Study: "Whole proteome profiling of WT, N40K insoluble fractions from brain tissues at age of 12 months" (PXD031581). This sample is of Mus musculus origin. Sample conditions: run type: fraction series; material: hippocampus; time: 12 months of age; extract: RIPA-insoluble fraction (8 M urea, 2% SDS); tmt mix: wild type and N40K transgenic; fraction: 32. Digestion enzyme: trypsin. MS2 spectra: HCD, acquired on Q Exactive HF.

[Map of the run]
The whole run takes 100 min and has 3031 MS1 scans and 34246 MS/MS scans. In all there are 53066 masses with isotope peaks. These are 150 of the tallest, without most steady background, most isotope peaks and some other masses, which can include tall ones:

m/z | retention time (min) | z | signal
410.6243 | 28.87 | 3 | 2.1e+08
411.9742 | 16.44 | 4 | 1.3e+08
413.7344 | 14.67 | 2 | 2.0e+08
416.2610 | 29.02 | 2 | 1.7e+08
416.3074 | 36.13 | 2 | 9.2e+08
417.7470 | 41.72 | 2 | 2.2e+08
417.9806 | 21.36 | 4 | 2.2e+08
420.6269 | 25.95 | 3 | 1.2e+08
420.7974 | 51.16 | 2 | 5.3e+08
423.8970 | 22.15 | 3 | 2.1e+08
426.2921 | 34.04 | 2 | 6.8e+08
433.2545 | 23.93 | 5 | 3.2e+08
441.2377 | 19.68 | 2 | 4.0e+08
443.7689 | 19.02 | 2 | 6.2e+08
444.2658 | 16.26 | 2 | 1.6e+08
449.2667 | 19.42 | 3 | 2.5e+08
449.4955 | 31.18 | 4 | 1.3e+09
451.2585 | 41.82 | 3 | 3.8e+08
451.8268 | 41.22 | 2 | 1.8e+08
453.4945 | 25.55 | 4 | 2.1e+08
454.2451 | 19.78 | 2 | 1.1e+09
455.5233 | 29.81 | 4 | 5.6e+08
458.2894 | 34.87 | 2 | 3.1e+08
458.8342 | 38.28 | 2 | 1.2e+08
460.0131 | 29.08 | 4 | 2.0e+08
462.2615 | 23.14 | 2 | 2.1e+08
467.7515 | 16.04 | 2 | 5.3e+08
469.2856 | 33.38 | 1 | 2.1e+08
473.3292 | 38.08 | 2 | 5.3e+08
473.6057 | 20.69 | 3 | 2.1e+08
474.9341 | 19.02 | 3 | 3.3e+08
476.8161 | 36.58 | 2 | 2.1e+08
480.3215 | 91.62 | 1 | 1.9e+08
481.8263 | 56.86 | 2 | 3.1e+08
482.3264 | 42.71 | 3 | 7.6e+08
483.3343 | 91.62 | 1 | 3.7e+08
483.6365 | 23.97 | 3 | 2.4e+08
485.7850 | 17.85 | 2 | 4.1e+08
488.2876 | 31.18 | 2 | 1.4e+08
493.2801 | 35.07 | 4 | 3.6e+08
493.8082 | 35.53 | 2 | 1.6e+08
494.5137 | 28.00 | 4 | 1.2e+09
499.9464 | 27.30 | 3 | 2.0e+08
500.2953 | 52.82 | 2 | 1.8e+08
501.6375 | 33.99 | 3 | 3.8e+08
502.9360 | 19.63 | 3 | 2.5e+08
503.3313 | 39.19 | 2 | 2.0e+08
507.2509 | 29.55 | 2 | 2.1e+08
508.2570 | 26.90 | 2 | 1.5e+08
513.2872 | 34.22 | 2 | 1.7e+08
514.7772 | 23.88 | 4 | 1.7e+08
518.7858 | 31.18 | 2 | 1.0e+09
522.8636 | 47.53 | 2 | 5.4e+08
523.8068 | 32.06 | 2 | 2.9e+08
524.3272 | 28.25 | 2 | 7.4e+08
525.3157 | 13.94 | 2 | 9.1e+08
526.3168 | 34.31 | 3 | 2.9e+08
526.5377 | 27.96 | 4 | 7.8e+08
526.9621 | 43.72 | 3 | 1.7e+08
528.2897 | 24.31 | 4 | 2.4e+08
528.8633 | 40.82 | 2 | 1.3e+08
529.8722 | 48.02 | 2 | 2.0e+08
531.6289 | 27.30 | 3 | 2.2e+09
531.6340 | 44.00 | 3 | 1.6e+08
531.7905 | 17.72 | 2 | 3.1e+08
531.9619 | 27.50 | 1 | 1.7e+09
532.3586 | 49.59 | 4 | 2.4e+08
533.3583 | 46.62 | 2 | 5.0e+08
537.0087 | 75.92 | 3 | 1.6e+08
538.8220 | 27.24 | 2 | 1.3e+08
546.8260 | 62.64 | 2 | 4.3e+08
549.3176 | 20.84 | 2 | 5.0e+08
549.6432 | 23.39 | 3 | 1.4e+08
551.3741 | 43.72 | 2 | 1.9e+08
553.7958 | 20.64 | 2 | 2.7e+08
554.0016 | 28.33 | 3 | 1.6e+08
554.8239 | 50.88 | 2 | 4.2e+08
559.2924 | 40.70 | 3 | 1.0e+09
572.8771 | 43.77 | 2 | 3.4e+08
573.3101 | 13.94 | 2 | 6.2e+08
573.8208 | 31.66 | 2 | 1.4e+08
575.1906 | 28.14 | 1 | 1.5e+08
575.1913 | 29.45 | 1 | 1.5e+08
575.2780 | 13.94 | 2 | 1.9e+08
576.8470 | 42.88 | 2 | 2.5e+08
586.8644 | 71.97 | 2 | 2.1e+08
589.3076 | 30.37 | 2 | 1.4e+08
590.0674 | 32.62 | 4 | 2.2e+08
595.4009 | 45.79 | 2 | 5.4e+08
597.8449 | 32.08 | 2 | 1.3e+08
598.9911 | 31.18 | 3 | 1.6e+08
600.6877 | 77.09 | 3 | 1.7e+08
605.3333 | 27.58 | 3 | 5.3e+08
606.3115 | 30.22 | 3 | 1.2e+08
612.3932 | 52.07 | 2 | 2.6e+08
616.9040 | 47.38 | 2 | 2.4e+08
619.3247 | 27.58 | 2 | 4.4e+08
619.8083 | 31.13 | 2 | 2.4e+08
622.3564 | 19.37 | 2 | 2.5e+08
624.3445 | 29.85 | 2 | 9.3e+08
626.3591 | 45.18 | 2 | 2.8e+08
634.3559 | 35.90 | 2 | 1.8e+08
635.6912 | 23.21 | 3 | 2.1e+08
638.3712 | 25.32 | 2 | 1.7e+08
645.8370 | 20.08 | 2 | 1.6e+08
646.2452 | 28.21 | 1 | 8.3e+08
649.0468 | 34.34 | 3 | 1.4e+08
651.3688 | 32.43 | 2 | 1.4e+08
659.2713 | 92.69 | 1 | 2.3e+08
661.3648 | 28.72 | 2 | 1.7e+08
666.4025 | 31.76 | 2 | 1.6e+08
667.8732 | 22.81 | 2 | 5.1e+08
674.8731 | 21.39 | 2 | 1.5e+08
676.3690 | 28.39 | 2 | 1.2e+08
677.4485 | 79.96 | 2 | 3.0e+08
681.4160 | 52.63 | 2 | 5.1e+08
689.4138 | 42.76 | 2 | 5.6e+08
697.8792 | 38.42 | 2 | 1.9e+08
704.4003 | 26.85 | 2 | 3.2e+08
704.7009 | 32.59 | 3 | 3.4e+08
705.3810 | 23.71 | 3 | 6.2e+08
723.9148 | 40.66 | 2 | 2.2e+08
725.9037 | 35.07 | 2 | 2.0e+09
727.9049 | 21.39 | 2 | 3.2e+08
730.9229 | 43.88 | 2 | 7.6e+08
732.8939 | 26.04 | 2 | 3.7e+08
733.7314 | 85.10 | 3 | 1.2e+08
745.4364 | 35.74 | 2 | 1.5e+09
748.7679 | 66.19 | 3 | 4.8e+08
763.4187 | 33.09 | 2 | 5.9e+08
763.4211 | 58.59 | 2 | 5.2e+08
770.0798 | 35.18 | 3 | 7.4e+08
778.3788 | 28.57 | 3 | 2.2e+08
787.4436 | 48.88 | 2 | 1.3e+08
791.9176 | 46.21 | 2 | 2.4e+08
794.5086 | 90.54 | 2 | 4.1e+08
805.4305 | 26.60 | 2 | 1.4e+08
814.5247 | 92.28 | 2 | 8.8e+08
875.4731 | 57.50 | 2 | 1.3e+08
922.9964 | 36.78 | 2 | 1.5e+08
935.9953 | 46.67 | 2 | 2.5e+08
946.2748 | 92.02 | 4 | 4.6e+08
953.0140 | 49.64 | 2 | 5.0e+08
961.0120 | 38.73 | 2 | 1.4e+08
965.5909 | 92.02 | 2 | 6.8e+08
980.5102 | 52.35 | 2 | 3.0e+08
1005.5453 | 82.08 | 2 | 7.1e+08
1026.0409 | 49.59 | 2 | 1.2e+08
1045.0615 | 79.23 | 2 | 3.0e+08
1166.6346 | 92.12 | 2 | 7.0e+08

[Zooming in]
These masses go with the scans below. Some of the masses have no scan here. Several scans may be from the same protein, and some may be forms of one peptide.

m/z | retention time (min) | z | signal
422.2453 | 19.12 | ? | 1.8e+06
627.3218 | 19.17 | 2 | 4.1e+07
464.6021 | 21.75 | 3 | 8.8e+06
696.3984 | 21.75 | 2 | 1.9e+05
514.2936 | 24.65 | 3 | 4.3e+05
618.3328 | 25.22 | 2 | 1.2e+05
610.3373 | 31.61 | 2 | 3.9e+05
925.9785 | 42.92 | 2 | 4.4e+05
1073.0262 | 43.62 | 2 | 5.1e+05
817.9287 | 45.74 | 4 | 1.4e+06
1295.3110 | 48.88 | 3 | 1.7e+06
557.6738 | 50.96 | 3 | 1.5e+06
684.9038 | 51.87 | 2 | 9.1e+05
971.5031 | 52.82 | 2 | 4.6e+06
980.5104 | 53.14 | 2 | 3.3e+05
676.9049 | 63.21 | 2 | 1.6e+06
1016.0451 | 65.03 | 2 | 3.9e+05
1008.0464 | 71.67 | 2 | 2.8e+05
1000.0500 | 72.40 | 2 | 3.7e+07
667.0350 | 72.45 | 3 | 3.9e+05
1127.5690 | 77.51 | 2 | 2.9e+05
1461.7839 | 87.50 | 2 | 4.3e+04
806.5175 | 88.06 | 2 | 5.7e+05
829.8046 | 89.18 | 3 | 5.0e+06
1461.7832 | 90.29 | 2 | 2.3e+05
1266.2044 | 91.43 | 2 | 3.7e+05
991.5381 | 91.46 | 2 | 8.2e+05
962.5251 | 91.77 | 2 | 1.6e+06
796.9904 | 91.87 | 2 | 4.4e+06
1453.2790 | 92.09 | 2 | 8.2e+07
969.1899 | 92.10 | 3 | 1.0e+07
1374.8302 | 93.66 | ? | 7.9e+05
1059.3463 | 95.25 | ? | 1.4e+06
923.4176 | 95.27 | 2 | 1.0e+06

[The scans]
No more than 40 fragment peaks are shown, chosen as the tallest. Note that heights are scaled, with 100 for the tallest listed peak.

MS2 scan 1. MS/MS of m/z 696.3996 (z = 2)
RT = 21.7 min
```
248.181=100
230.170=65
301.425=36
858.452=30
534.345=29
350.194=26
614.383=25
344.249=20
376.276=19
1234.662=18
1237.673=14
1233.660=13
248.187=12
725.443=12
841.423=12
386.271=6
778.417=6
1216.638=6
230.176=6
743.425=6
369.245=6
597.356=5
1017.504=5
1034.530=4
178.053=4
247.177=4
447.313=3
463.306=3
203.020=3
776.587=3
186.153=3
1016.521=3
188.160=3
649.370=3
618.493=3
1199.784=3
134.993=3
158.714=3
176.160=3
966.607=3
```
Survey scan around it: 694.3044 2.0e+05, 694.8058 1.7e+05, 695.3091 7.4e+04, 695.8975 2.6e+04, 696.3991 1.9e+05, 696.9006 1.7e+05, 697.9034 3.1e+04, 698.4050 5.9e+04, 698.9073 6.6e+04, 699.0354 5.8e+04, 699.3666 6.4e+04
Candidate: (tmt)-RLDEDSAK(tmt)
Posterior probability: 99%
Protein: Liprin-alpha-3 (Ppfia3, P60469)
Peak annotations: 376.276 = y1 | 447.313 = y2 | 534.345 = y3 | 649.370 = y4 | 778.417 = y5 | 386.271 = b1 | 614.383 = b3 | 743.425 = b4 | 858.452 = b5 | 1016.521 = b7 | 597.356 = b3-NH3 | 841.423 = b5-NH3 | 230.170 = intact tag

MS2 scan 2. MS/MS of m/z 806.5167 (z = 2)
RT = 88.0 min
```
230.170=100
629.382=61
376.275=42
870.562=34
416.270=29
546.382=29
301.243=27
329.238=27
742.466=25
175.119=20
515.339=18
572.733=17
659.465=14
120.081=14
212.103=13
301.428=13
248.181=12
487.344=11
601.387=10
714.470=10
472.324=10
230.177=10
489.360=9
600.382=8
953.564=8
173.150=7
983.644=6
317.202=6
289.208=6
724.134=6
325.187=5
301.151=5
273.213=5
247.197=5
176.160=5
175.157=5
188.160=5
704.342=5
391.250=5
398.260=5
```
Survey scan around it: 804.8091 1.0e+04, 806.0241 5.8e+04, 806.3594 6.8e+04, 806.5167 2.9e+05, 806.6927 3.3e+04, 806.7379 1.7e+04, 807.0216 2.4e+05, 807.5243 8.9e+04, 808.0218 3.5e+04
Candidate: (tmt)-VSVNLPNIGIK(tmt)
Posterior probability: 99%
Protein: Mevalonate kinase (Mvk, Q9R008)
Peak annotations: 376.275 = y1 | 489.360 = y2 | 546.382 = y3 | 659.465 = y4 | 870.562 = y6 | 983.644 = y7 | 329.238 = b1 | 416.270 = b2 | 515.339 = b3 | 629.382 = b4 | 742.466 = b5 | 953.564 = b7 | 398.260 = b2-H2O | 301.243 = a1 | 487.344 = a3 | 601.387 = a4 | 714.470 = a5 | 212.103 = int. PN | 301.151 = int. SVN | 325.187 = int. NLP | 230.170 = intact tag

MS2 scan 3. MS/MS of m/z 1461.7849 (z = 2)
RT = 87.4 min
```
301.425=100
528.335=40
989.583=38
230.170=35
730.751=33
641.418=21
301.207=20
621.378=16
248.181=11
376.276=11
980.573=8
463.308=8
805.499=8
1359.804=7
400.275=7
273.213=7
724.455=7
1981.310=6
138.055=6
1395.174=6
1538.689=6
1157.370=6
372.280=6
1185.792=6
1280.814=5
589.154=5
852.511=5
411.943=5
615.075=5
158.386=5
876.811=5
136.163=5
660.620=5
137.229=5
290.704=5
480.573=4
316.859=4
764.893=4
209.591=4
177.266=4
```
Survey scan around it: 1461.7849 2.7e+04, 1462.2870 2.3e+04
Candidate: (tmt)-AVQLM(ox)QQMANSN(deam)GSILPSALSASK(tmt) isolated at M+1
Posterior probability: 55%
Also possible: (tmt)-AVQLMQQM(ox)ANSNGSILPSALSASK(tmt) isolated at M+2 15%; (tmt)-AVQLM(ox)QQMANSNGSILPSALSASK(tmt) isolated at M+2 10%; (tmt)-AVQLM(ox)QQMAN(deam)SNGSILPSALSASK(tmt) isolated at M+1 5%
Protein: BAR/IMD domain-containing adapter protein 2 (Baiap2, Q8BKX1)
Peak annotations (best match): 376.276 = y1 | 463.308 = y2 | 621.378 = y4 | 805.499 = y6 | 989.583 = y8 | 1359.804 = y12 | 301.207 = b1 | 400.275 = b2 | 528.335 = b3 | 641.418 = b4 | 724.455 = b5-CH4SO | 852.511 = b6-CH4SO | 980.573 = b7-CH4SO | 273.213 = a1 | 372.280 = a2 | 230.170 = intact tag

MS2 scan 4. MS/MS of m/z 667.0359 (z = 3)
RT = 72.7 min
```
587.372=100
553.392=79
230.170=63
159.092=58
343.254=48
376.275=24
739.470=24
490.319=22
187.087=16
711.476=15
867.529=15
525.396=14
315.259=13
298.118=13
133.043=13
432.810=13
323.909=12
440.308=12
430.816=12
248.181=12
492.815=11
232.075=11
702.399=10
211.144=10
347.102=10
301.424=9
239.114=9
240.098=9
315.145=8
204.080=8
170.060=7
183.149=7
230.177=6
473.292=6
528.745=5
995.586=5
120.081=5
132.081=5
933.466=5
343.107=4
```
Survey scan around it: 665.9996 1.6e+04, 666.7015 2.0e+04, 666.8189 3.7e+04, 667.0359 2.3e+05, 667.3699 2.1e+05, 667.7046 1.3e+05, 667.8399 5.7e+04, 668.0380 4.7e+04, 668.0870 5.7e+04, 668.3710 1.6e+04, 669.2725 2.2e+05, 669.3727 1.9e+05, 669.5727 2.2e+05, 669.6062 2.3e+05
Candidate: (tmt)-LPLWQQAC(cam)ADPNK(tmt)
Posterior probability: 99%
Protein: BAR/IMD domain-containing adapter protein 2 (Baiap2, Q8BKX1)
Peak annotations: 376.275 = y1 | 490.319 = y2 | 587.372 = y3 | 702.399 = y4 | 933.466 = y6 | 343.254 = b1 | 440.308 = b2 | 553.392 = b3 | 739.470 = b4 | 867.529 = b5 | 995.586 = b6 | 473.292 = y2-NH3 | 315.259 = a1 | 525.396 = a3 | 711.476 = a4 | 183.149 = int. PL-CO | 204.080 = int. AC(cam)-CO | 211.144 = int. PL | 232.075 = int. AC(cam) | 315.145 = int. WQ | 347.102 = int. C(cam)AD | 133.043 = immonium C(cam) | 159.092 = immonium W | 230.170 = intact tag

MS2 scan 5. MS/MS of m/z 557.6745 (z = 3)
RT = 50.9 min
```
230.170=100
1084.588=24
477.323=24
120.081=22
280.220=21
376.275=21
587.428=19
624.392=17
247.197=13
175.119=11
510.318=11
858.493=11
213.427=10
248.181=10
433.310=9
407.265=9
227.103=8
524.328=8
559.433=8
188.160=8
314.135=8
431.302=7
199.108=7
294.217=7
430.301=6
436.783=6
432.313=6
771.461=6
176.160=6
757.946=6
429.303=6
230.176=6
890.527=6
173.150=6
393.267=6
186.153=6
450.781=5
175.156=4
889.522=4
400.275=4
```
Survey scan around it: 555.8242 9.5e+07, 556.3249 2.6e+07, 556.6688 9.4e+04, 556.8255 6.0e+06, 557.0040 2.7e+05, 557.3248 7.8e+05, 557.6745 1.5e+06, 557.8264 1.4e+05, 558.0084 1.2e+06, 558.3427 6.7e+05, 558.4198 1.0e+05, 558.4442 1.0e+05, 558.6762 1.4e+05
Candidate: (tmt)-K(tmt)PESFFTK(tmt)
Posterior probability: 99%
Protein: SUMO-activating enzyme subunit 1 (Sae1, Q9R1T2)
Peak annotations: 376.275 = y1 | 477.323 = y2 | 624.392 = y3 | 771.461 = y4 | 858.493 = y5 | 1084.588 = y7 | 587.428 = b1 | 294.217 = b1^2 | 407.265 = b3^2 | 450.781 = b4^2 | 559.433 = a1 | 314.135 = int. PES | 120.081 = immonium F | 230.170 = intact tag

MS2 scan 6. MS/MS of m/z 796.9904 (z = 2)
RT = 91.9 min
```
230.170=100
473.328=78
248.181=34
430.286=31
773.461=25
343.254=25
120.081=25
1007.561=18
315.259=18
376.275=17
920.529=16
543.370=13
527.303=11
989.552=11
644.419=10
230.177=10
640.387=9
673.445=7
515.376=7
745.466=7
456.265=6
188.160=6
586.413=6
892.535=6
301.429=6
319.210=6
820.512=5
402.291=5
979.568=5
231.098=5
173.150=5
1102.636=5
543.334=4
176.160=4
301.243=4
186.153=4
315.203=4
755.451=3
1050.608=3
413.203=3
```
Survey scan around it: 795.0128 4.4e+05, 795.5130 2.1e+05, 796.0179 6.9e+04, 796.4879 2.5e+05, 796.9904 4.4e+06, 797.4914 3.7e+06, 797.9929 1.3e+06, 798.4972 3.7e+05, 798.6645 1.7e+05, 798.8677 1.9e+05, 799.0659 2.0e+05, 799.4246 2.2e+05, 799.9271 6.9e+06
Candidate: (tmt)-LSLTEFSLPK(tmt)
Posterior probability: 99%
Protein: Neurofibromin (Nf1, Q04690)
Peak annotations: 376.275 = y1 | 473.328 = y2 | 586.413 = y3 | 673.445 = y4 | 820.512 = y5 | 1050.608 = y7 | 343.254 = b1 | 430.286 = b2 | 543.370 = b3 | 644.419 = b4 | 773.461 = b5 | 920.529 = b6 | 1007.561 = b7 | 755.451 = b5-H2O | 989.552 = b7-H2O | 1102.636 = b8-H2O | 315.259 = a1 | 402.291 = a2 | 515.376 = a3 | 745.466 = a5 | 892.535 = a6 | 979.568 = a7 | 231.098 = int. TE | 120.081 = immonium F | 230.170 = intact tag

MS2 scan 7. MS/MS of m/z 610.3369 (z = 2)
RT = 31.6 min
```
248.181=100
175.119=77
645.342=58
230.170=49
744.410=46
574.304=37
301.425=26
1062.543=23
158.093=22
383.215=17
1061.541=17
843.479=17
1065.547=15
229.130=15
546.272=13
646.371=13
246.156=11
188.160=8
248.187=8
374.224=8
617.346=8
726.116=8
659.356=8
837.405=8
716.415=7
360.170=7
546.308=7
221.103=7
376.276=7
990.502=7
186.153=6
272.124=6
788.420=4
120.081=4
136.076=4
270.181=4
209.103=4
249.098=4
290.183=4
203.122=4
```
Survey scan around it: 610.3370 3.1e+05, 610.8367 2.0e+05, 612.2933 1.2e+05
Candidate: (tmt)-GSAEAVVMAR
Posterior probability: 99%
Protein: NEDD4-binding protein 1 (N4bp1, Q6A037)
Peak annotations: 175.119 = y1 | 246.156 = y2 | 646.371 = y6 | 374.224 = b2 | 574.304 = b4 | 645.342 = b5 | 744.410 = b6 | 843.479 = b7 | 158.093 = y1-NH3 | 229.130 = y2-NH3 | 360.170 = y3-NH3 | 546.308 = a4 | 617.346 = a5 | 716.415 = a6 | 270.181 = int. AVV | 272.124 = int. AEA | 230.170 = intact tag

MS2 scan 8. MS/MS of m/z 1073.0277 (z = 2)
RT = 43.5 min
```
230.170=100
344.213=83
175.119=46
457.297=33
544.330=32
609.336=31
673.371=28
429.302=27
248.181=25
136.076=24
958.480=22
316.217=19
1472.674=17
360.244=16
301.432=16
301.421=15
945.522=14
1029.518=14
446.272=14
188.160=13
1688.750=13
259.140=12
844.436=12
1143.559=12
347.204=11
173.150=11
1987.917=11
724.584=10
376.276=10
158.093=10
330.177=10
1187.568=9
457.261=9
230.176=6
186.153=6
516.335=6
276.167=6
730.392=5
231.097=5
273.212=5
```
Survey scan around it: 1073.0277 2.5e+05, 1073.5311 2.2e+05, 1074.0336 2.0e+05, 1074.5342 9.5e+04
Candidate: (tmt)-NLSEGNNANYTEYVATR
Posterior probability: 99%
Protein: Cyclin-dependent kinase-like 5 (Cdkl5, Q3UTQ8)
Peak annotations: 175.119 = y1 | 276.167 = y2 | 347.204 = y3 | 446.272 = y4 | 609.336 = y5 | 1187.568 = y10 | 1472.674 = y13 | 1688.750 = y15 | 344.213 = b1 | 457.297 = b2 | 544.330 = b3 | 673.371 = b4 | 730.392 = b5 | 844.436 = b6 | 958.480 = b7 | 1029.518 = b8 | 1143.559 = b9 | 158.093 = y1-NH3 | 259.140 = y2-NH3 | 330.177 = y3-NH3 | 316.217 = a1 | 429.302 = a2 | 516.335 = a3 | 231.097 = int. TE | 136.076 = immonium Y | 230.170 = intact tag

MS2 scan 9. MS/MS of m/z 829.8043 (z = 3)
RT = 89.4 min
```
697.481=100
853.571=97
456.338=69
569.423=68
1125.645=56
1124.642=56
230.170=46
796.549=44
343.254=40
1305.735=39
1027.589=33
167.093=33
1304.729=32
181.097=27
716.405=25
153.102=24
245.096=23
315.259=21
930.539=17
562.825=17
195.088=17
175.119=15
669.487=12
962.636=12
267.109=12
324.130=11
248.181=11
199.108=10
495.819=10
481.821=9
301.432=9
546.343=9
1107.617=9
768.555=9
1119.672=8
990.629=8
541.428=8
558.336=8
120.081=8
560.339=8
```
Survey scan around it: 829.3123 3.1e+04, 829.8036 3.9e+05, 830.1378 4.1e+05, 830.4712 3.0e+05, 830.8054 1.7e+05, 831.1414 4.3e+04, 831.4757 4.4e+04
Candidate: (tmt)-LLIQVGHEPM(ox)PPTLGTNVLGR
Posterior probability: 99%
Protein: Mitochondrial carrier homolog 1 (Mtch1, Q791T5)
Peak annotations: 175.119 = y1 | 558.336 = y5 | 716.405 = y7 | 930.539 = y9 | 1027.589 = y10 | 1124.642 = y11 | 562.825 = y11^2 | 343.254 = b1 | 456.338 = b2 | 569.423 = b3 | 697.481 = b4 | 796.549 = b5 | 853.571 = b6 | 990.629 = b7 | 495.819 = b7^2 | 1119.672 = b8 | 560.339 = b8^2 | 1107.617 = y11-NH3 | 1304.729 = y13-CH4SO | 315.259 = a1 | 541.428 = a3 | 669.487 = a4 | 768.555 = a5 | 962.636 = a7 | 167.093 = int. GH-CO | 181.097 = int. PT-H2O | 195.088 = int. GH | 199.108 = int. PT | 245.096 = int. PM(ox) | 267.109 = int. HE | 324.130 = int. GHE | 230.170 = intact tag | 1125.645 = y11 13C | 1305.735 = y13-CH4SO 13C

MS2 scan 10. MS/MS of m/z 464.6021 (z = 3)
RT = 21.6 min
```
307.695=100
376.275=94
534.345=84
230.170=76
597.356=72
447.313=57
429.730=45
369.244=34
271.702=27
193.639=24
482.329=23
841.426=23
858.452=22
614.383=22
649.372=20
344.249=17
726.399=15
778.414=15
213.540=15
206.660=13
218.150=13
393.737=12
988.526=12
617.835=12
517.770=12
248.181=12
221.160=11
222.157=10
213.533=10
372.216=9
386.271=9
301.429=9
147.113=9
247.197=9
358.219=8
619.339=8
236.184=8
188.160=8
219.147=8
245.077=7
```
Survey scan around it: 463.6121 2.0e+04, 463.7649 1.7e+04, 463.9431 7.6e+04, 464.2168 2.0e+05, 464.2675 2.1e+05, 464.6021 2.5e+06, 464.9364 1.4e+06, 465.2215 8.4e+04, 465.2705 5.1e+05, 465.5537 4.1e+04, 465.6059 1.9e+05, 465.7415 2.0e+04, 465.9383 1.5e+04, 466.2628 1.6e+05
Same neutral mass as scan 1, at another charge and at about the same time. Recurring here: that scan's b1, b3, b5, y1, y2, y3, y4 and y5.
Candidate: (tmt)-RLDEDSAK(tmt)
Posterior probability: 99%
Protein: Liprin-alpha-3 (Ppfia3, P60469)
Peak annotations: 376.275 = y1 | 447.313 = y2 | 534.345 = y3 | 649.372 = y4 | 778.414 = y5 | 386.271 = b1 | 193.639 = b1^2 | 614.383 = b3 | 307.695 = b3^2 | 372.216 = b4^2 | 858.452 = b5 | 429.730 = b5^2 | 482.329 = b2-NH3 | 597.356 = b3-NH3 | 726.399 = b4-NH3 | 841.426 = b5-NH3 | 245.077 = int. DE | 230.170 = intact tag

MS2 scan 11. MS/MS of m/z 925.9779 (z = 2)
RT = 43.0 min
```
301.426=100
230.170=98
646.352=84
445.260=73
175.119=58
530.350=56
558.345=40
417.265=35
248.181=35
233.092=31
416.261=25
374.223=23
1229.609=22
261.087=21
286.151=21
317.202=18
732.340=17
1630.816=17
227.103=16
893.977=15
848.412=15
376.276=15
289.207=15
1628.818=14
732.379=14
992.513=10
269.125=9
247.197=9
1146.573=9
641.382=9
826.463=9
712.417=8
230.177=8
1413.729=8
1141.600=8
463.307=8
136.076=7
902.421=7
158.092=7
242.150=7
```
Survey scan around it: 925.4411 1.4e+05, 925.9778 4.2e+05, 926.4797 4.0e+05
Candidate: (tmt)-SGAIM(ox)ANLSDTEIQR
Posterior probability: 99%
Protein: Liprin-alpha-3 (Ppfia3, P60469)
Peak annotations: 175.119 = y1 | 416.261 = y3 | 646.352 = y5 | 848.412 = y7 | 1146.573 = y10 | 317.202 = b1 | 374.223 = b2 | 445.260 = b3 | 558.345 = b4 | 158.092 = y1-NH3 | 286.151 = y2-NH3 | 1229.609 = y11-CH4SO | 1413.729 = y13-CH4SO | 641.382 = b5-CH4SO | 712.417 = b6-CH4SO | 826.463 = b7-CH4SO | 1141.600 = b10-CH4SO | 289.207 = a1 | 417.265 = a3 | 530.350 = a4 | 893.977 = precursor-CH4SO^2 | 242.150 = int. IQ | 230.170 = intact tag

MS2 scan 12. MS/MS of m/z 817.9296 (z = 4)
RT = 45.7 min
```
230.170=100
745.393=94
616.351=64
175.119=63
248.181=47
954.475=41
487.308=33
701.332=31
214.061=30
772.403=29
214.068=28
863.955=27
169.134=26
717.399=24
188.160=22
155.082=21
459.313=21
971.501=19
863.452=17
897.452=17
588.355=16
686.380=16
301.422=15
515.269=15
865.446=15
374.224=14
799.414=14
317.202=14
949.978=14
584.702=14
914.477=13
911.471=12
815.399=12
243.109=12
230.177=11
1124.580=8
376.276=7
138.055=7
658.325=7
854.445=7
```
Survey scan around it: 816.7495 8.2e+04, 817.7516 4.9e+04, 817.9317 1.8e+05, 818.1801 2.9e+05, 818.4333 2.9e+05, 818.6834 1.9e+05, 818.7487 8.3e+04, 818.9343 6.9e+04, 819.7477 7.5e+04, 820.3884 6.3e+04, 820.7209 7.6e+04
Candidate: (tmt)-SGLEEPGK(tmt)DGDGQTLANGLGPVGESNRR
Posterior probability: 90%
Protein: Liprin-alpha-3 (Ppfia3, P60469)
Peak annotations: 175.119 = y1 | 914.477 = y8 | 971.501 = y9 | 863.452 = y17^2 | 317.202 = b1 | 374.224 = b2 | 487.308 = b3 | 616.351 = b4 | 745.393 = b5 | 686.380 = b9^2 | 772.403 = b11^2 | 515.269 = y4-NH3 | 701.332 = y6-NH3 | 799.414 = y7-H2O | 897.452 = y8-NH3 | 954.475 = y9-NH3 | 1124.580 = y11-NH3 | 854.445 = y17-H2O^2 | 459.313 = a3 | 588.355 = a4 | 717.399 = a5 | 155.082 = int. PG | 243.109 = int. ANG | 230.170 = intact tag | 863.955 = y17^2 13C

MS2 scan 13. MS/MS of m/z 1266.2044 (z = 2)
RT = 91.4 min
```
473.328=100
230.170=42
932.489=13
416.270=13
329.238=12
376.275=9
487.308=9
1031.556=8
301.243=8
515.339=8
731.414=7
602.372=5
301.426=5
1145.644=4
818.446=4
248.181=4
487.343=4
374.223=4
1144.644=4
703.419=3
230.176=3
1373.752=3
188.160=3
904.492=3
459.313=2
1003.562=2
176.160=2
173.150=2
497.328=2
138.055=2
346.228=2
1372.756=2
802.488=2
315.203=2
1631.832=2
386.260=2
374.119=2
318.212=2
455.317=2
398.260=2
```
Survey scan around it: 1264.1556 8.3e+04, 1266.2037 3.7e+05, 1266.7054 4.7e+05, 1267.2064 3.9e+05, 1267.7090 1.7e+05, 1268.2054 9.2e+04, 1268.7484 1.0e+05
Candidate: (tmt)-VSVSESNVLLDEEVLTDPK(tmt)
Posterior probability: 99%
Protein: Neurofibromin (Nf1, Q04690)
Peak annotations: 376.275 = y1 | 473.328 = y2 | 802.488 = y5 | 329.238 = b1 | 416.270 = b2 | 515.339 = b3 | 602.372 = b4 | 731.414 = b5 | 818.446 = b6 | 932.489 = b7 | 1031.556 = b8 | 1144.644 = b9 | 1372.756 = b11 | 455.317 = y2-H2O | 398.260 = b2-H2O | 497.328 = b3-H2O | 301.243 = a1 | 487.343 = a3 | 703.419 = a5 | 904.492 = a7 | 1003.562 = a8 | 374.119 = int. DEE | 230.170 = intact tag | 1145.644 = b9 13C | 1373.752 = b11 13C

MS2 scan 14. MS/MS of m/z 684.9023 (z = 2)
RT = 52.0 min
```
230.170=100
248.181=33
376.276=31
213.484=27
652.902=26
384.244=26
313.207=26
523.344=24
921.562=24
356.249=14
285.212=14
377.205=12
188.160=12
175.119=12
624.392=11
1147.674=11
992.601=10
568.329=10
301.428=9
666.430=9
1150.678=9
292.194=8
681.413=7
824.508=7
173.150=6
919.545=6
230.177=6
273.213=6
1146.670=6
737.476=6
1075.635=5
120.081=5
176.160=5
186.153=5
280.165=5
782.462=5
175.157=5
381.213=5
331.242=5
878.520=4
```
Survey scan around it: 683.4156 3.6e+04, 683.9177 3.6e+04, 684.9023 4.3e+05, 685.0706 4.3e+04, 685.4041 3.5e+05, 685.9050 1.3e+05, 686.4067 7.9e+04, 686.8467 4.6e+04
Candidate: (tmt)-M(ox)APSLTFK(tmt)
Posterior probability: 99%
Protein: Neurofibromin (Nf1, Q04690)
Peak annotations: 376.276 = y1 | 523.344 = y2 | 624.392 = y3 | 737.476 = y4 | 824.508 = y5 | 921.562 = y6 | 992.601 = y7 | 377.205 = b1 | 384.244 = b2-CH4SO | 568.329 = b4-CH4SO | 681.413 = b5-CH4SO | 782.462 = b6-CH4SO | 652.902 = precursor-CH4SO^2 | 120.081 = immonium F | 230.170 = intact tag

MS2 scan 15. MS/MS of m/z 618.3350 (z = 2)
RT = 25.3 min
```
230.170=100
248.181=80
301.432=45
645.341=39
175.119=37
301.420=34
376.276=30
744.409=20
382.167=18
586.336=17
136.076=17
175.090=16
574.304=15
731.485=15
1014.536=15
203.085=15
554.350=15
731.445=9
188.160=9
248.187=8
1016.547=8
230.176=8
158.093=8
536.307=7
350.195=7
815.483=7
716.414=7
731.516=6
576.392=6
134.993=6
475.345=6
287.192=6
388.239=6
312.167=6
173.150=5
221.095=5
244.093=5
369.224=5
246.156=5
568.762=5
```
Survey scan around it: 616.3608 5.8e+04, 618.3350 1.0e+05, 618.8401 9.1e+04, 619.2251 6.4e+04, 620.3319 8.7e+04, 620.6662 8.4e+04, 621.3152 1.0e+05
Against scan 7, this peptide measures about 16.00 Da heavier. The peaks in common include scan 7's b4, b5, b6, y1 and y2.
Candidate: (tmt)-GSAEAVVM(ox)AR
Posterior probability: 99%
Protein: NEDD4-binding protein 1 (N4bp1, Q6A037)
Peak annotations: 175.119 = y1 | 246.156 = y2 | 287.192 = b1 | 574.304 = b4 | 645.341 = b5 | 744.409 = b6 | 158.093 = y1-NH3 | 716.414 = a6 | 586.336 = precursor-CH4SO^2 | 230.170 = intact tag

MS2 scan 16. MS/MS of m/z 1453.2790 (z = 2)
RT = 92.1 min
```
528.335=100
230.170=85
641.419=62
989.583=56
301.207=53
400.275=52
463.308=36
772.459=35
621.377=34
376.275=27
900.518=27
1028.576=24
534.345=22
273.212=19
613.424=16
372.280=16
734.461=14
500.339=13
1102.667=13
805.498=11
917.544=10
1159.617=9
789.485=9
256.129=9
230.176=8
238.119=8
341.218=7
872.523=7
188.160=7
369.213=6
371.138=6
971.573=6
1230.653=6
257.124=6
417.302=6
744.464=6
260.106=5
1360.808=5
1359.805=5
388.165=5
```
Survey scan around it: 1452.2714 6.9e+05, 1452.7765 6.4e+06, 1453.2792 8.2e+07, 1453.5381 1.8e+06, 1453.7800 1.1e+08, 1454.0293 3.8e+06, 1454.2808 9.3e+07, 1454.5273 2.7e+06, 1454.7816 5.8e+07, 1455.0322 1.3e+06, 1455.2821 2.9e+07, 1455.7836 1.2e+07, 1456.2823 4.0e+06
Candidate: (tmt)-AVQLMQQMANSN(deam)GSILPSALSASK(tmt)
Posterior probability: 80%
Also possible: (tmt)-AVQLMQQMAN(deam)SNGSILPSALSASK(tmt) 5%
Protein: BAR/IMD domain-containing adapter protein 2 (Baiap2, Q8BKX1)
Peak annotations (best match): 376.275 = y1 | 463.308 = y2 | 534.345 = y3 | 621.377 = y4 | 734.461 = y5 | 805.498 = y6 | 989.583 = y8 | 1102.667 = y9 | 1359.805 = y12 | 301.207 = b1 | 400.275 = b2 | 528.335 = b3 | 641.419 = b4 | 772.459 = b5 | 900.518 = b6 | 1028.576 = b7 | 1159.617 = b8 | 1230.653 = b9 | 971.573 = y8-H2O | 273.212 = a1 | 372.280 = a2 | 500.339 = a3 | 613.424 = a4 | 744.464 = a5 | 872.523 = a6 | 238.119 = int. PSA-H2O | 256.129 = int. PSA | 257.124 = int. QQ | 260.106 = int. MQ | 341.218 = int. VQL | 369.213 = int. LPSA | 388.165 = int. MQQ | 230.170 = intact tag | 1360.808 = y12 13C

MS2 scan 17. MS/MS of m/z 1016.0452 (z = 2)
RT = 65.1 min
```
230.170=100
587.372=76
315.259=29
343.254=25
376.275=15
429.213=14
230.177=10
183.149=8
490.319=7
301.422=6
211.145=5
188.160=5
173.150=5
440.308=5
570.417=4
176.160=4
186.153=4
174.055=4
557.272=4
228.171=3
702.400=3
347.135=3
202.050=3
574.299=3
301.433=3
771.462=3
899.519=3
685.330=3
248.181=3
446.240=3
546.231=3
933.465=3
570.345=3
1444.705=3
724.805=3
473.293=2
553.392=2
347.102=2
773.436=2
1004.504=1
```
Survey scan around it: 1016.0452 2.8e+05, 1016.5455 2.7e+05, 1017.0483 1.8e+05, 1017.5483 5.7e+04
Compared with scan 4, this peptide measures about 31.99 Da heavier. Shared peaks include scan 4's b1, b2, b3, y1, y2, y3, y4 and y6. Shifted by that mass: scan 4's b4 to 771.462, b5 to 899.519.
Candidate: (tmt)-LPLW(diox)QQAC(cam)ADPNK(tmt)
Posterior probability: 90%
Protein: BAR/IMD domain-containing adapter protein 2 (Baiap2, Q8BKX1)
Peak annotations: 376.275 = y1 | 490.319 = y2 | 587.372 = y3 | 702.400 = y4 | 773.436 = y5 | 933.465 = y6 | 1004.504 = y7 | 343.254 = b1 | 440.308 = b2 | 553.392 = b3 | 771.462 = b4 | 899.519 = b5 | 1444.705 = b10 | 473.293 = y2-NH3 | 570.345 = y3-NH3 | 315.259 = a1 | 183.149 = int. PL-CO | 211.145 = int. PL | 347.102 = int. C(cam)AD | 347.135 = int. W(diox)Q | 429.213 = int. PLW(diox) | 546.231 = int. W(diox)QQA | 557.272 = int. PLW(diox)Q | 685.330 = int. PLW(diox)QQ | 230.170 = intact tag

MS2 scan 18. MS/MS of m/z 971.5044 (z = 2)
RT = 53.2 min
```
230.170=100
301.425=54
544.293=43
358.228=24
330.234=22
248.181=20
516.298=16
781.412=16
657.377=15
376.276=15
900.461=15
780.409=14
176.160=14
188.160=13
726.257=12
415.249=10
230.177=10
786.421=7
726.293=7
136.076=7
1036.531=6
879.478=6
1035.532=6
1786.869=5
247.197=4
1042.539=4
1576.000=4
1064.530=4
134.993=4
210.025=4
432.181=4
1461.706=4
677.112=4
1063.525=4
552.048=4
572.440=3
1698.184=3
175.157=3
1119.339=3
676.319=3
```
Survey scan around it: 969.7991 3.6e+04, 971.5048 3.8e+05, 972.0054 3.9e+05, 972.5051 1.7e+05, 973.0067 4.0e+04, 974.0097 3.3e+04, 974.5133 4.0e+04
Candidate: (tmt)-QGELENYVSD(-h2o)GYK(tmt)
Posterior probability: 65%
Also possible: (tmt)-QGELENYVS(-h2o)DGYK(tmt) 20%
The peaks do not settle the modification site.
Protein: BAR/IMD domain-containing adapter protein 2 (Baiap2, Q8BKX1)
Peak annotations (best match): 376.276 = y1 | 780.409 = y5 | 879.478 = y6 | 1042.539 = y7 | 358.228 = b1 | 415.249 = b2 | 544.293 = b3 | 657.377 = b4 | 786.421 = b5 | 900.461 = b6 | 1063.525 = b7 | 330.234 = a1 | 516.298 = a3 | 1035.532 = a7 | 136.076 = immonium Y | 230.170 = intact tag | 1036.531 = a7 13C | 1064.530 = b7 13C

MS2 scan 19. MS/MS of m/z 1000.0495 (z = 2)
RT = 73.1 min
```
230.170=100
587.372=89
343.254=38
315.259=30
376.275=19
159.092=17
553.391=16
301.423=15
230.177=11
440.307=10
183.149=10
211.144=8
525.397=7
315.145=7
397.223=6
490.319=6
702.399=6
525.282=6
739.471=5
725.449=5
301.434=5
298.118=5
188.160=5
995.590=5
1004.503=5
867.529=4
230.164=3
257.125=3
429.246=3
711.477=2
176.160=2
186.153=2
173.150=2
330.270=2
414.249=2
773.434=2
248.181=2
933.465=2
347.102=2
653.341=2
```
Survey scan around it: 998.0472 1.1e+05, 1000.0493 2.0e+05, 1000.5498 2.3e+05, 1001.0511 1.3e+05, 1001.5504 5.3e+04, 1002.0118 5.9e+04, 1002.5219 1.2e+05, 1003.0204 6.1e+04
Same neutral mass as scan 4, at another charge and at about the same time. The peaks in common include scan 4's b4, b5, b6, y1, y2, y3, y4 and y6.
Candidate: (tmt)-LPLWQQAC(cam)ADPNK(tmt)
Posterior probability: 99%
Protein: BAR/IMD domain-containing adapter protein 2 (Baiap2, Q8BKX1)
Peak annotations: 376.275 = y1 | 490.319 = y2 | 587.372 = y3 | 702.399 = y4 | 773.434 = y5 | 933.465 = y6 | 1004.503 = y7 | 343.254 = b1 | 440.307 = b2 | 553.391 = b3 | 739.471 = b4 | 867.529 = b5 | 995.590 = b6 | 315.259 = a1 | 525.397 = a3 | 711.477 = a4 | 183.149 = int. PL-CO | 211.144 = int. PL | 257.125 = int. QQ | 315.145 = int. WQ | 347.102 = int. C(cam)AD | 397.223 = int. PLW | 525.282 = int. PLWQ | 653.341 = int. PLWQQ | 159.092 = immonium W | 230.170 = intact tag

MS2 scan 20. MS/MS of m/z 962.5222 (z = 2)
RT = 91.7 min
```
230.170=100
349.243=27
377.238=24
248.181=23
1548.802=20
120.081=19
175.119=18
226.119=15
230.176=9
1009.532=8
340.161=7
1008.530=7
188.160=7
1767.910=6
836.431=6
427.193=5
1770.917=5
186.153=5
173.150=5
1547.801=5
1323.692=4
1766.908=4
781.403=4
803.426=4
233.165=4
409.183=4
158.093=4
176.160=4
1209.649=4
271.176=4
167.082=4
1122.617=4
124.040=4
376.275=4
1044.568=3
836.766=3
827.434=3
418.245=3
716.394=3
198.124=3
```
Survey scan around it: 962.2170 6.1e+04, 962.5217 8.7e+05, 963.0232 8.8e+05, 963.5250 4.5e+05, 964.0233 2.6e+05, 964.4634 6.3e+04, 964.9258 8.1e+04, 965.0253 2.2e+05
Candidate: (tmt)-FPQNSIGAVGSAMFLR
Posterior probability: 90%
Protein: Neurofibromin (Nf1, Q04690)
Peak annotations: 175.119 = y1 | 781.403 = y7 | 1008.530 = y10 | 1547.801 = y15 | 377.238 = b1 | 716.394 = b4 | 803.426 = b5 | 1044.568 = b8 | 158.093 = y1-NH3 | 271.176 = y2-NH3 | 418.245 = y3-NH3 | 349.243 = a1 | 340.161 = int. PQN | 427.193 = int. PQNS | 120.081 = immonium F | 230.170 = intact tag | 1009.532 = y10 13C

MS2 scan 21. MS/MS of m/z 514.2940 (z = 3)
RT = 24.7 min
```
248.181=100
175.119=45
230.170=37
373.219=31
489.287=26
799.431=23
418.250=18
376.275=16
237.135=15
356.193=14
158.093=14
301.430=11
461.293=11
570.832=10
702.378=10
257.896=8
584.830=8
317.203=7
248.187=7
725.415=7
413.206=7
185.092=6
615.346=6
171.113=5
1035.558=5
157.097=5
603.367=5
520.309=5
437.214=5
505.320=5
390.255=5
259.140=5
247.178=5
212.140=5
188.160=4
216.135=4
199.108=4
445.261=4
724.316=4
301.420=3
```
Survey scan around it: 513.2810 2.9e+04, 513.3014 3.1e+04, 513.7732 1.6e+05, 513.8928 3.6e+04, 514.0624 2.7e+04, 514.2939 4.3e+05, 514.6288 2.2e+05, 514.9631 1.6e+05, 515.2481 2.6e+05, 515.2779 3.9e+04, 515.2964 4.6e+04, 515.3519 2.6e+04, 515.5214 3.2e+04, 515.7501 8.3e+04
Candidate: (tmt)-STAPRPSLEPTR
Posterior probability: 99%
Protein: [Pyruvate dehydrogenase (acetyl-transferring)] kinase isozyme 3, mitochondrial (Pdk3, Q922H2)
Peak annotations: 175.119 = y1 | 373.219 = y3 | 615.346 = y5 | 702.378 = y6 | 799.431 = y7 | 317.203 = b1 | 418.250 = b2 | 489.287 = b3 | 520.309 = b8^2 | 584.830 = b9^2 | 158.093 = y1-NH3 | 259.140 = y2-NH3 | 356.193 = y3-NH3 | 1035.558 = y9-NH3 | 725.415 = b5-NH3 | 390.255 = a2 | 461.293 = a3 | 157.097 = int. PS-CO | 171.113 = int. PT-CO | 185.092 = int. PS | 199.108 = int. PT | 230.170 = intact tag

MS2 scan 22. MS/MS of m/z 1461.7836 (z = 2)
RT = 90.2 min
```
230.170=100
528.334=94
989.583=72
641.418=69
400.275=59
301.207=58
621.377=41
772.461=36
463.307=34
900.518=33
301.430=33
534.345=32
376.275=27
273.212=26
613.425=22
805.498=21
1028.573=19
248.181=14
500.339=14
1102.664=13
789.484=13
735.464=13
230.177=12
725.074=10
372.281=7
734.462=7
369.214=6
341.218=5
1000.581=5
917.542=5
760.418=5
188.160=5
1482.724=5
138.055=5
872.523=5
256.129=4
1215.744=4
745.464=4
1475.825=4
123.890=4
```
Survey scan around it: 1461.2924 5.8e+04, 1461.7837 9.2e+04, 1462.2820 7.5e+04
Candidate: (tmt)-AVQLMQQM(ox)ANSN(deam)GSILPSALSASK(tmt) isolated at M+1
Posterior probability: 70%
Also possible: (tmt)-AVQLMQQM(ox)AN(deam)SNGSILPSALSASK(tmt) isolated at M+1 10%; (tmt)-AVQLMQQM(ox)ANSNGSILPSALSASK(tmt) isolated at M+2 10%
Deamidation and a 13C precursor both add about 1 Da.
Protein: BAR/IMD domain-containing adapter protein 2 (Baiap2, Q8BKX1)
Peak annotations (best match): 376.275 = y1 | 463.307 = y2 | 534.345 = y3 | 621.377 = y4 | 734.462 = y5 | 805.498 = y6 | 989.583 = y8 | 1102.664 = y9 | 1215.744 = y10 | 301.207 = b1 | 400.275 = b2 | 528.334 = b3 | 641.418 = b4 | 772.461 = b5 | 900.518 = b6 | 1028.573 = b7 | 273.212 = a1 | 372.281 = a2 | 500.339 = a3 | 613.425 = a4 | 872.523 = a6 | 1000.581 = a7 | 256.129 = int. PSA | 341.218 = int. VQL | 369.214 = int. LPSA | 230.170 = intact tag | 735.464 = y5 13C

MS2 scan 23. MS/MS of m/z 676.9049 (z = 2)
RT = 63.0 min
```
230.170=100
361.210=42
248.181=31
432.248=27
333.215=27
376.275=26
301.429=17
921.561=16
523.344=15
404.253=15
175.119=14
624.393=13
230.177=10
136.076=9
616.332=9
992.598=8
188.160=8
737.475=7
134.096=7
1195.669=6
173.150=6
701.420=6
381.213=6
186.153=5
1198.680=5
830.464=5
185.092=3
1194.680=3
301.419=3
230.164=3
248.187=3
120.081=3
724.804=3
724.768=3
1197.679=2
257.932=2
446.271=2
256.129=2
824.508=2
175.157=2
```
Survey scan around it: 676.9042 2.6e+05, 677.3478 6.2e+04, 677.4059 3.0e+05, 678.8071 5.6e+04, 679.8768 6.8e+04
Relative to scan 14, this peptide measures about 15.99 Da lighter. Recurring here: scan 14's y1, y2, y3, y4, y5, y6 and y7. Moved by the same mass: that scan's b1 to 361.210.
Candidate: (tmt)-MAPSLTFK(tmt)
Posterior probability: 99%
Protein: Neurofibromin (Nf1, Q04690)
Peak annotations: 376.275 = y1 | 523.344 = y2 | 624.393 = y3 | 737.475 = y4 | 824.508 = y5 | 921.561 = y6 | 992.598 = y7 | 361.210 = b1 | 432.248 = b2 | 616.332 = b4 | 830.464 = b6 | 333.215 = a1 | 404.253 = a2 | 185.092 = int. PS | 256.129 = int. APS | 120.081 = immonium F | 230.170 = intact tag

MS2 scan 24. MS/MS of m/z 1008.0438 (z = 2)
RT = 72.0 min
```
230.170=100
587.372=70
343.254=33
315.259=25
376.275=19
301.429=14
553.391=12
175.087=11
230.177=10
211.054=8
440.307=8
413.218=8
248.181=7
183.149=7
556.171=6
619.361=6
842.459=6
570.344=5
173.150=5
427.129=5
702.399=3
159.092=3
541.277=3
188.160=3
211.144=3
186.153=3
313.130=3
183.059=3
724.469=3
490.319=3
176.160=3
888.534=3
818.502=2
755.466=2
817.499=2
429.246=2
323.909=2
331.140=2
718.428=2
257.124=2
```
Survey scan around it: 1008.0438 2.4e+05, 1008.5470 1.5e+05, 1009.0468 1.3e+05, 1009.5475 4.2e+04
Relative to scan 4, this peptide measures about 15.99 Da heavier. Recurring here: that scan's b1, b2, b3, y1, y2, y3 and y4. Shifted by that mass: that scan's b4 to 755.466.
Candidate: (tmt)-LPLW(ox)QQAC(cam)ADPNK(tmt)
Posterior probability: 90%
Protein: BAR/IMD domain-containing adapter protein 2 (Baiap2, Q8BKX1)
Peak annotations: 376.275 = y1 | 490.319 = y2 | 587.372 = y3 | 702.399 = y4 | 343.254 = b1 | 440.307 = b2 | 553.391 = b3 | 755.466 = b4 | 570.344 = y3-NH3 | 315.259 = a1 | 183.149 = int. PL-CO | 211.144 = int. PL | 257.124 = int. QQ | 331.140 = int. W(ox)Q | 413.218 = int. PLW(ox) | 541.277 = int. PLW(ox)Q | 159.092 = immonium W | 230.170 = intact tag

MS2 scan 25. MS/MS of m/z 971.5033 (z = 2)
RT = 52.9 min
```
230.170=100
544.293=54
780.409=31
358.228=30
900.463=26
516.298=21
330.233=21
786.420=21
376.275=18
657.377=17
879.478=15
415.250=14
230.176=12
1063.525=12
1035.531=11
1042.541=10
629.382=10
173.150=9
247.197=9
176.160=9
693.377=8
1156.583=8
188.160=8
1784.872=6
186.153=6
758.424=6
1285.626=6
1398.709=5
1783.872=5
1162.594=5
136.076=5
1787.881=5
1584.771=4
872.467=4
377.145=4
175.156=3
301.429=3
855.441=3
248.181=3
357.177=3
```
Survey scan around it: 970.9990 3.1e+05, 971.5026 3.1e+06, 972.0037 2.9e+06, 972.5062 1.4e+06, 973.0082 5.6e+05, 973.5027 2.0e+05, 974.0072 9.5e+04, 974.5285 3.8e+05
Candidate: (tmt)-QGELENYVSD(-h2o)GYK(tmt)
Posterior probability: 85%
Protein: BAR/IMD domain-containing adapter protein 2 (Baiap2, Q8BKX1)
Peak annotations: 376.275 = y1 | 693.377 = y4 | 780.409 = y5 | 879.478 = y6 | 1042.541 = y7 | 1156.583 = y8 | 1285.626 = y9 | 1398.709 = y10 | 1584.771 = y12 | 358.228 = b1 | 415.250 = b2 | 544.293 = b3 | 657.377 = b4 | 786.420 = b5 | 900.463 = b6 | 1063.525 = b7 | 1162.594 = b8 | 330.233 = a1 | 516.298 = a3 | 629.382 = a4 | 758.424 = a5 | 872.467 = a6 | 1035.531 = a7 | 357.177 = int. LEN | 136.076 = immonium Y | 230.170 = intact tag

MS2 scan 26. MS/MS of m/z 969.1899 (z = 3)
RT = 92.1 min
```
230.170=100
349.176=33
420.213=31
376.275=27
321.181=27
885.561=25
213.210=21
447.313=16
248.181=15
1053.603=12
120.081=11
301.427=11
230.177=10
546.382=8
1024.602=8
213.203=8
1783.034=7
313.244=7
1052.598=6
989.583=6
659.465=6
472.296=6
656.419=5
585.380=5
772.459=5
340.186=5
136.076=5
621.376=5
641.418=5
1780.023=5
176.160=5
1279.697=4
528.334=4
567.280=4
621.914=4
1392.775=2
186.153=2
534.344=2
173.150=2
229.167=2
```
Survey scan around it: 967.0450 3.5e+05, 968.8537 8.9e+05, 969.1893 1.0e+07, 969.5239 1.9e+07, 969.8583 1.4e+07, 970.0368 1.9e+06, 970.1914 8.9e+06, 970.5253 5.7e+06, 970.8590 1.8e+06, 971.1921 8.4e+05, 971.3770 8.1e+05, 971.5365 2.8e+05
Candidate: (tmt)-AVQLMQQMANSN(deam)GSILPSALSASK(tmt)
Posterior probability: 70%
Also possible: (tmt)-AVQLMQQMAN(deam)SNGSILPSALSASK(tmt) 15%
Protein: BAR/IMD domain-containing adapter protein 2 (Baiap2, Q8BKX1), if the peptide is right
Peak annotations (best match): 376.275 = y1 | 534.344 = y3 | 621.376 = y4 | 989.583 = y8 | 528.334 = b3 | 641.418 = b4 | 772.459 = b5 | 230.170 = intact tag

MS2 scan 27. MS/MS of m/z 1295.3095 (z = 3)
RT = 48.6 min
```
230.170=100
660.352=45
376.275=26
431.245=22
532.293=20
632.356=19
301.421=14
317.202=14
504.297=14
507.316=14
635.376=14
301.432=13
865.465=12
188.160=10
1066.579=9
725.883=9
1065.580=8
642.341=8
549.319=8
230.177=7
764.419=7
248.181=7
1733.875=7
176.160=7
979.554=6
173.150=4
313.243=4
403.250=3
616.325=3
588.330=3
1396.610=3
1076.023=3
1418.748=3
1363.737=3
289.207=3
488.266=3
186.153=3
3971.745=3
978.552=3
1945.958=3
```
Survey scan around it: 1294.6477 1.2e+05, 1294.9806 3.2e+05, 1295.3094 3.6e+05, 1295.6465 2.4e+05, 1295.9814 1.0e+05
Candidate: (tmt)-SNTQPSSC(cam)SSEVSK(tmt)PDGAGEGPAQSLTEQMK(tmt) isolated at M+2
Posterior probability: 80%
Also possible: (tmt)-SNTQPSSC(cam)SSEVSK(tmt)PDGAGEGPAQ(deam)SLTEQMK(tmt) isolated at M+1 10%
Deamidation and a 13C precursor both add about 1 Da.
Protein: Sequestosome-1 (Sqstm1, Q64337)
Peak annotations (best match): 376.275 = y1 | 507.316 = y2 | 635.376 = y3 | 764.419 = y4 | 865.465 = y5 | 978.552 = y6 | 1065.580 = y7 | 1418.748 = y11 | 317.202 = b1 | 431.245 = b2 | 532.293 = b3 | 660.352 = b4 | 642.341 = b4-H2O | 289.207 = a1 | 403.250 = a2 | 504.297 = a3 | 632.356 = a4 | 230.170 = intact tag | 979.554 = y6 13C | 1066.579 = y7 13C

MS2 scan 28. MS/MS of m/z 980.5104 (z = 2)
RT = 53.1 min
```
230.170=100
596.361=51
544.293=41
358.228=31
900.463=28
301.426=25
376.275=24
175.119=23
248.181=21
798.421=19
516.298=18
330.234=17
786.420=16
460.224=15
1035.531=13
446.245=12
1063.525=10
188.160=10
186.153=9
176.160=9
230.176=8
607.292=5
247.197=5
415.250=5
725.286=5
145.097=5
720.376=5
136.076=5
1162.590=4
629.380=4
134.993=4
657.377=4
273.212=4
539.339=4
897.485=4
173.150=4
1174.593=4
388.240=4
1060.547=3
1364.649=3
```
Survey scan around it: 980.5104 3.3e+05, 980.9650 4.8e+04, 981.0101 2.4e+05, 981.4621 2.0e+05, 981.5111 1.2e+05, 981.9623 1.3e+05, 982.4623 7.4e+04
Against scan 25, this peptide measures about 18.01 Da heavier. The peaks in common include that scan's b2, b3, b4, b5, b6, b7, b8 and y1. Shifted by that mass: scan 25's y5 to 798.421, y6 to 897.485, y7 to 1060.547, y8 to 1174.593.
Candidate: (tmt)-QGELENYVSDGYK(tmt)
Posterior probability: 99%
Protein: BAR/IMD domain-containing adapter protein 2 (Baiap2, Q8BKX1)
Peak annotations: 376.275 = y1 | 539.339 = y2 | 596.361 = y3 | 798.421 = y5 | 897.485 = y6 | 1060.547 = y7 | 1174.593 = y8 | 358.228 = b1 | 415.250 = b2 | 544.293 = b3 | 657.377 = b4 | 786.420 = b5 | 900.463 = b6 | 1063.525 = b7 | 1162.590 = b8 | 1364.649 = b10 | 330.234 = a1 | 516.298 = a3 | 629.380 = a4 | 1035.531 = a7 | 136.076 = immonium Y | 230.170 = intact tag

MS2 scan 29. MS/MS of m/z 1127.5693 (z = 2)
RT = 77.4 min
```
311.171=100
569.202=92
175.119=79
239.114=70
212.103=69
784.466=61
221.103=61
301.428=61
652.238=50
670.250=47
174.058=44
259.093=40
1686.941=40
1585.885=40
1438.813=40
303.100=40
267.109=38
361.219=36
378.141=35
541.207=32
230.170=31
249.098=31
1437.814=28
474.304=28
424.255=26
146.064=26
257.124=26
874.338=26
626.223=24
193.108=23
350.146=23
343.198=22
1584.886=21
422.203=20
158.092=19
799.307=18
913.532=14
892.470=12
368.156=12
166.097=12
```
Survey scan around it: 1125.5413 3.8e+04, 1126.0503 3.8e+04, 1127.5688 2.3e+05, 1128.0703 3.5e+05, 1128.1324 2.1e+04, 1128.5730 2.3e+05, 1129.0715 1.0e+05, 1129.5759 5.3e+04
Candidate: (ac)-MEEHTFGVQQIQPNVISVR
Posterior probability: 99%
Protein: Nitric oxide synthase 1 (Nos1, Q9Z0J4)
Peak annotations: 175.119 = y1 | 361.219 = y3 | 474.304 = y4 | 784.466 = y7 | 1437.814 = y13 | 1584.886 = y14 | 174.058 = b1 | 303.100 = b2 | 569.202 = b4 | 670.250 = b5 | 874.338 = b7 | 158.092 = y1-NH3 | 652.238 = b5-H2O | 799.307 = b6-H2O | 146.064 = a1 | 541.207 = a4 | 212.103 = int. PN | 221.103 = int. HT-H2O | 239.114 = int. HT | 249.098 = int. EH-H2O | 257.124 = int. QQ | 259.093 = int. EE | 267.109 = int. EH | 311.171 = int. PNV | 350.146 = int. EHT-H2O | 368.156 = int. EHT | 424.255 = int. PNVI | 1438.813 = y13 13C | 1585.885 = y14 13C

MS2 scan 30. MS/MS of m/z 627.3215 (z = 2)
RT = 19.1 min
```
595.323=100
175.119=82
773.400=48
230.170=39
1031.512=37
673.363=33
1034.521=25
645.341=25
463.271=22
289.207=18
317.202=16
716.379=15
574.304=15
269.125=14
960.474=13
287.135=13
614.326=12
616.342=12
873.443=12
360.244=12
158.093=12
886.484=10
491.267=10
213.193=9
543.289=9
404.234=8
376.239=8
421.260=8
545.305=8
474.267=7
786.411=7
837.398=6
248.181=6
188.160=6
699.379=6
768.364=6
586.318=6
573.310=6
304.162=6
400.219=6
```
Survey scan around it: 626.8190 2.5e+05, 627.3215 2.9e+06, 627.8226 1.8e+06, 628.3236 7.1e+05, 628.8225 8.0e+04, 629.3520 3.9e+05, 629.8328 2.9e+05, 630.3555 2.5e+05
Candidate: (tmt)-SSSM(ox)AAGLER
Posterior probability: 99%
Protein: BAR/IMD domain-containing adapter protein 2 (Baiap2, Q8BKX1)
Peak annotations: 175.119 = y1 | 304.162 = y2 | 474.267 = y4 | 545.305 = y5 | 616.342 = y6 | 317.202 = b1 | 404.234 = b2 | 491.267 = b3 | 837.398 = b7 | 158.093 = y1-NH3 | 287.135 = y2-NH3 | 400.219 = y3-NH3 | 699.379 = y7-CH4SO | 786.411 = y8-CH4SO | 873.443 = y9-CH4SO | 574.304 = b4-CH4SO | 645.341 = b5-CH4SO | 716.379 = b6-CH4SO | 773.400 = b7-CH4SO | 886.484 = b8-CH4SO | 289.207 = a1 | 376.239 = a2 | 463.271 = a3 | 595.323 = precursor-CH4SO^2 | 230.170 = intact tag

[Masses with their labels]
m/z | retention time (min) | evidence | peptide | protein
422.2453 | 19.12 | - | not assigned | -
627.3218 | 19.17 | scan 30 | (tmt)-SSSM(ox)AAGLER | Baiap2
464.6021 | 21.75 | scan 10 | (tmt)-RLDEDSAK(tmt) | Ppfia3
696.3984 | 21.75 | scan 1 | (tmt)-RLDEDSAK(tmt) | Ppfia3
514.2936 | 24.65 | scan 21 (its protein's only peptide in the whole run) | (tmt)-STAPRPSLEPTR | Pdk3 (rests on one peptide)
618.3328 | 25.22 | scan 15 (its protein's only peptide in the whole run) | (tmt)-GSAEAVVM(ox)AR | N4bp1 (rests on one peptide)
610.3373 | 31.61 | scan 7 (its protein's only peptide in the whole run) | (tmt)-GSAEAVVMAR | N4bp1 (rests on one peptide)
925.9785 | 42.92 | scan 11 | (tmt)-SGAIM(ox)ANLSDTEIQR | Ppfia3
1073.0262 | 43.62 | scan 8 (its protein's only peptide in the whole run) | (tmt)-NLSEGNNANYTEYVATR | Cdkl5 (rests on one peptide)
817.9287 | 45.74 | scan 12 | (tmt)-SGLEEPGK(tmt)DGDGQTLANGLGPVGESNRR | Ppfia3
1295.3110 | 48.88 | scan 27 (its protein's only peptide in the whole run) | (tmt)-SNTQPSSC(cam)SSEVSK(tmt)PDGAGEGPAQSLTEQMK(tmt) isolated at M+2 (uncertain) | Sqstm1 (rests on one peptide)
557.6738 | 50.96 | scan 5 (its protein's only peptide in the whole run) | (tmt)-K(tmt)PESFFTK(tmt) | Sae1 (rests on one peptide)
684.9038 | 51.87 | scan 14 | (tmt)-M(ox)APSLTFK(tmt) | Nf1
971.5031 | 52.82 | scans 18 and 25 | (tmt)-QGELENYVSD(-h2o)GYK(tmt) | Baiap2
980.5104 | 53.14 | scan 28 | (tmt)-QGELENYVSDGYK(tmt) | Baiap2
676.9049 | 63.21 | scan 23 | (tmt)-MAPSLTFK(tmt) | Nf1
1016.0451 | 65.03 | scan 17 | (tmt)-LPLW(diox)QQAC(cam)ADPNK(tmt) | Baiap2
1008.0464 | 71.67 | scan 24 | (tmt)-LPLW(ox)QQAC(cam)ADPNK(tmt) | Baiap2
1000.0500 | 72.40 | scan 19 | (tmt)-LPLWQQAC(cam)ADPNK(tmt) | Baiap2
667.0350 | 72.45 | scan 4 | (tmt)-LPLWQQAC(cam)ADPNK(tmt) | Baiap2
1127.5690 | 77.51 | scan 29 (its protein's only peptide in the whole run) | (ac)-MEEHTFGVQQIQPNVISVR | Nos1 (rests on one peptide)
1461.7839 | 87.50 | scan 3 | (tmt)-AVQLM(ox)QQMANSN(deam)GSILPSALSASK(tmt) isolated at M+1 (modification uncertain) | Baiap2
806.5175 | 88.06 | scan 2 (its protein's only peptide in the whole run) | (tmt)-VSVNLPNIGIK(tmt) | Mvk (rests on one peptide)
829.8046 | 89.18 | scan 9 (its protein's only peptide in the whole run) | (tmt)-LLIQVGHEPM(ox)PPTLGTNVLGR | Mtch1 (rests on one peptide)
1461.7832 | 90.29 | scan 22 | (tmt)-AVQLMQQM(ox)ANSN(deam)GSILPSALSASK(tmt) isolated at M+1 (uncertain) | Baiap2
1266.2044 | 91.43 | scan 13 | (tmt)-VSVSESNVLLDEEVLTDPK(tmt) | Nf1
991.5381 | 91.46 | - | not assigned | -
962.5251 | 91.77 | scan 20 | (tmt)-FPQNSIGAVGSAMFLR | Nf1
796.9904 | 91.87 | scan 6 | (tmt)-LSLTEFSLPK(tmt) | Nf1
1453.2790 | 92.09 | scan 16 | (tmt)-AVQLMQQMANSN(deam)GSILPSALSASK(tmt) (uncertain) | Baiap2
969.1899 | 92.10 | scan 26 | (tmt)-AVQLMQQMANSN(deam)GSILPSALSASK(tmt) (uncertain) | Baiap2, if the peptide is right
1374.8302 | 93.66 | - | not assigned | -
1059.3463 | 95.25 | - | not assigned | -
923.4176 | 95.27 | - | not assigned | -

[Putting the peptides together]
- Scans 1, 10, 11 and 12: 3 peptides of Liprin-alpha-3 (Ppfia3, P60469). These scans cover residues 207-234, 867-881 and 1115-1122 of its 1194 residues.
- Scans 3, 4, 16, 17, 18, 19, 22, 24, 25, 28 and 30: 4 peptides of BAR/IMD domain-containing adapter protein 2 (Baiap2, Q8BKX1). These scans cover residues 172-184, 223-235, 240-263 and 365-374 of its 535 residues. Scan 26 may belong here too.
- Scans 6, 13, 14, 20 and 23: 4 peptides of Neurofibromin (Nf1, Q04690). These scans cover residues 462-469, 1399-1414, 2153-2162 and 2598-2616 of its 2841 residues.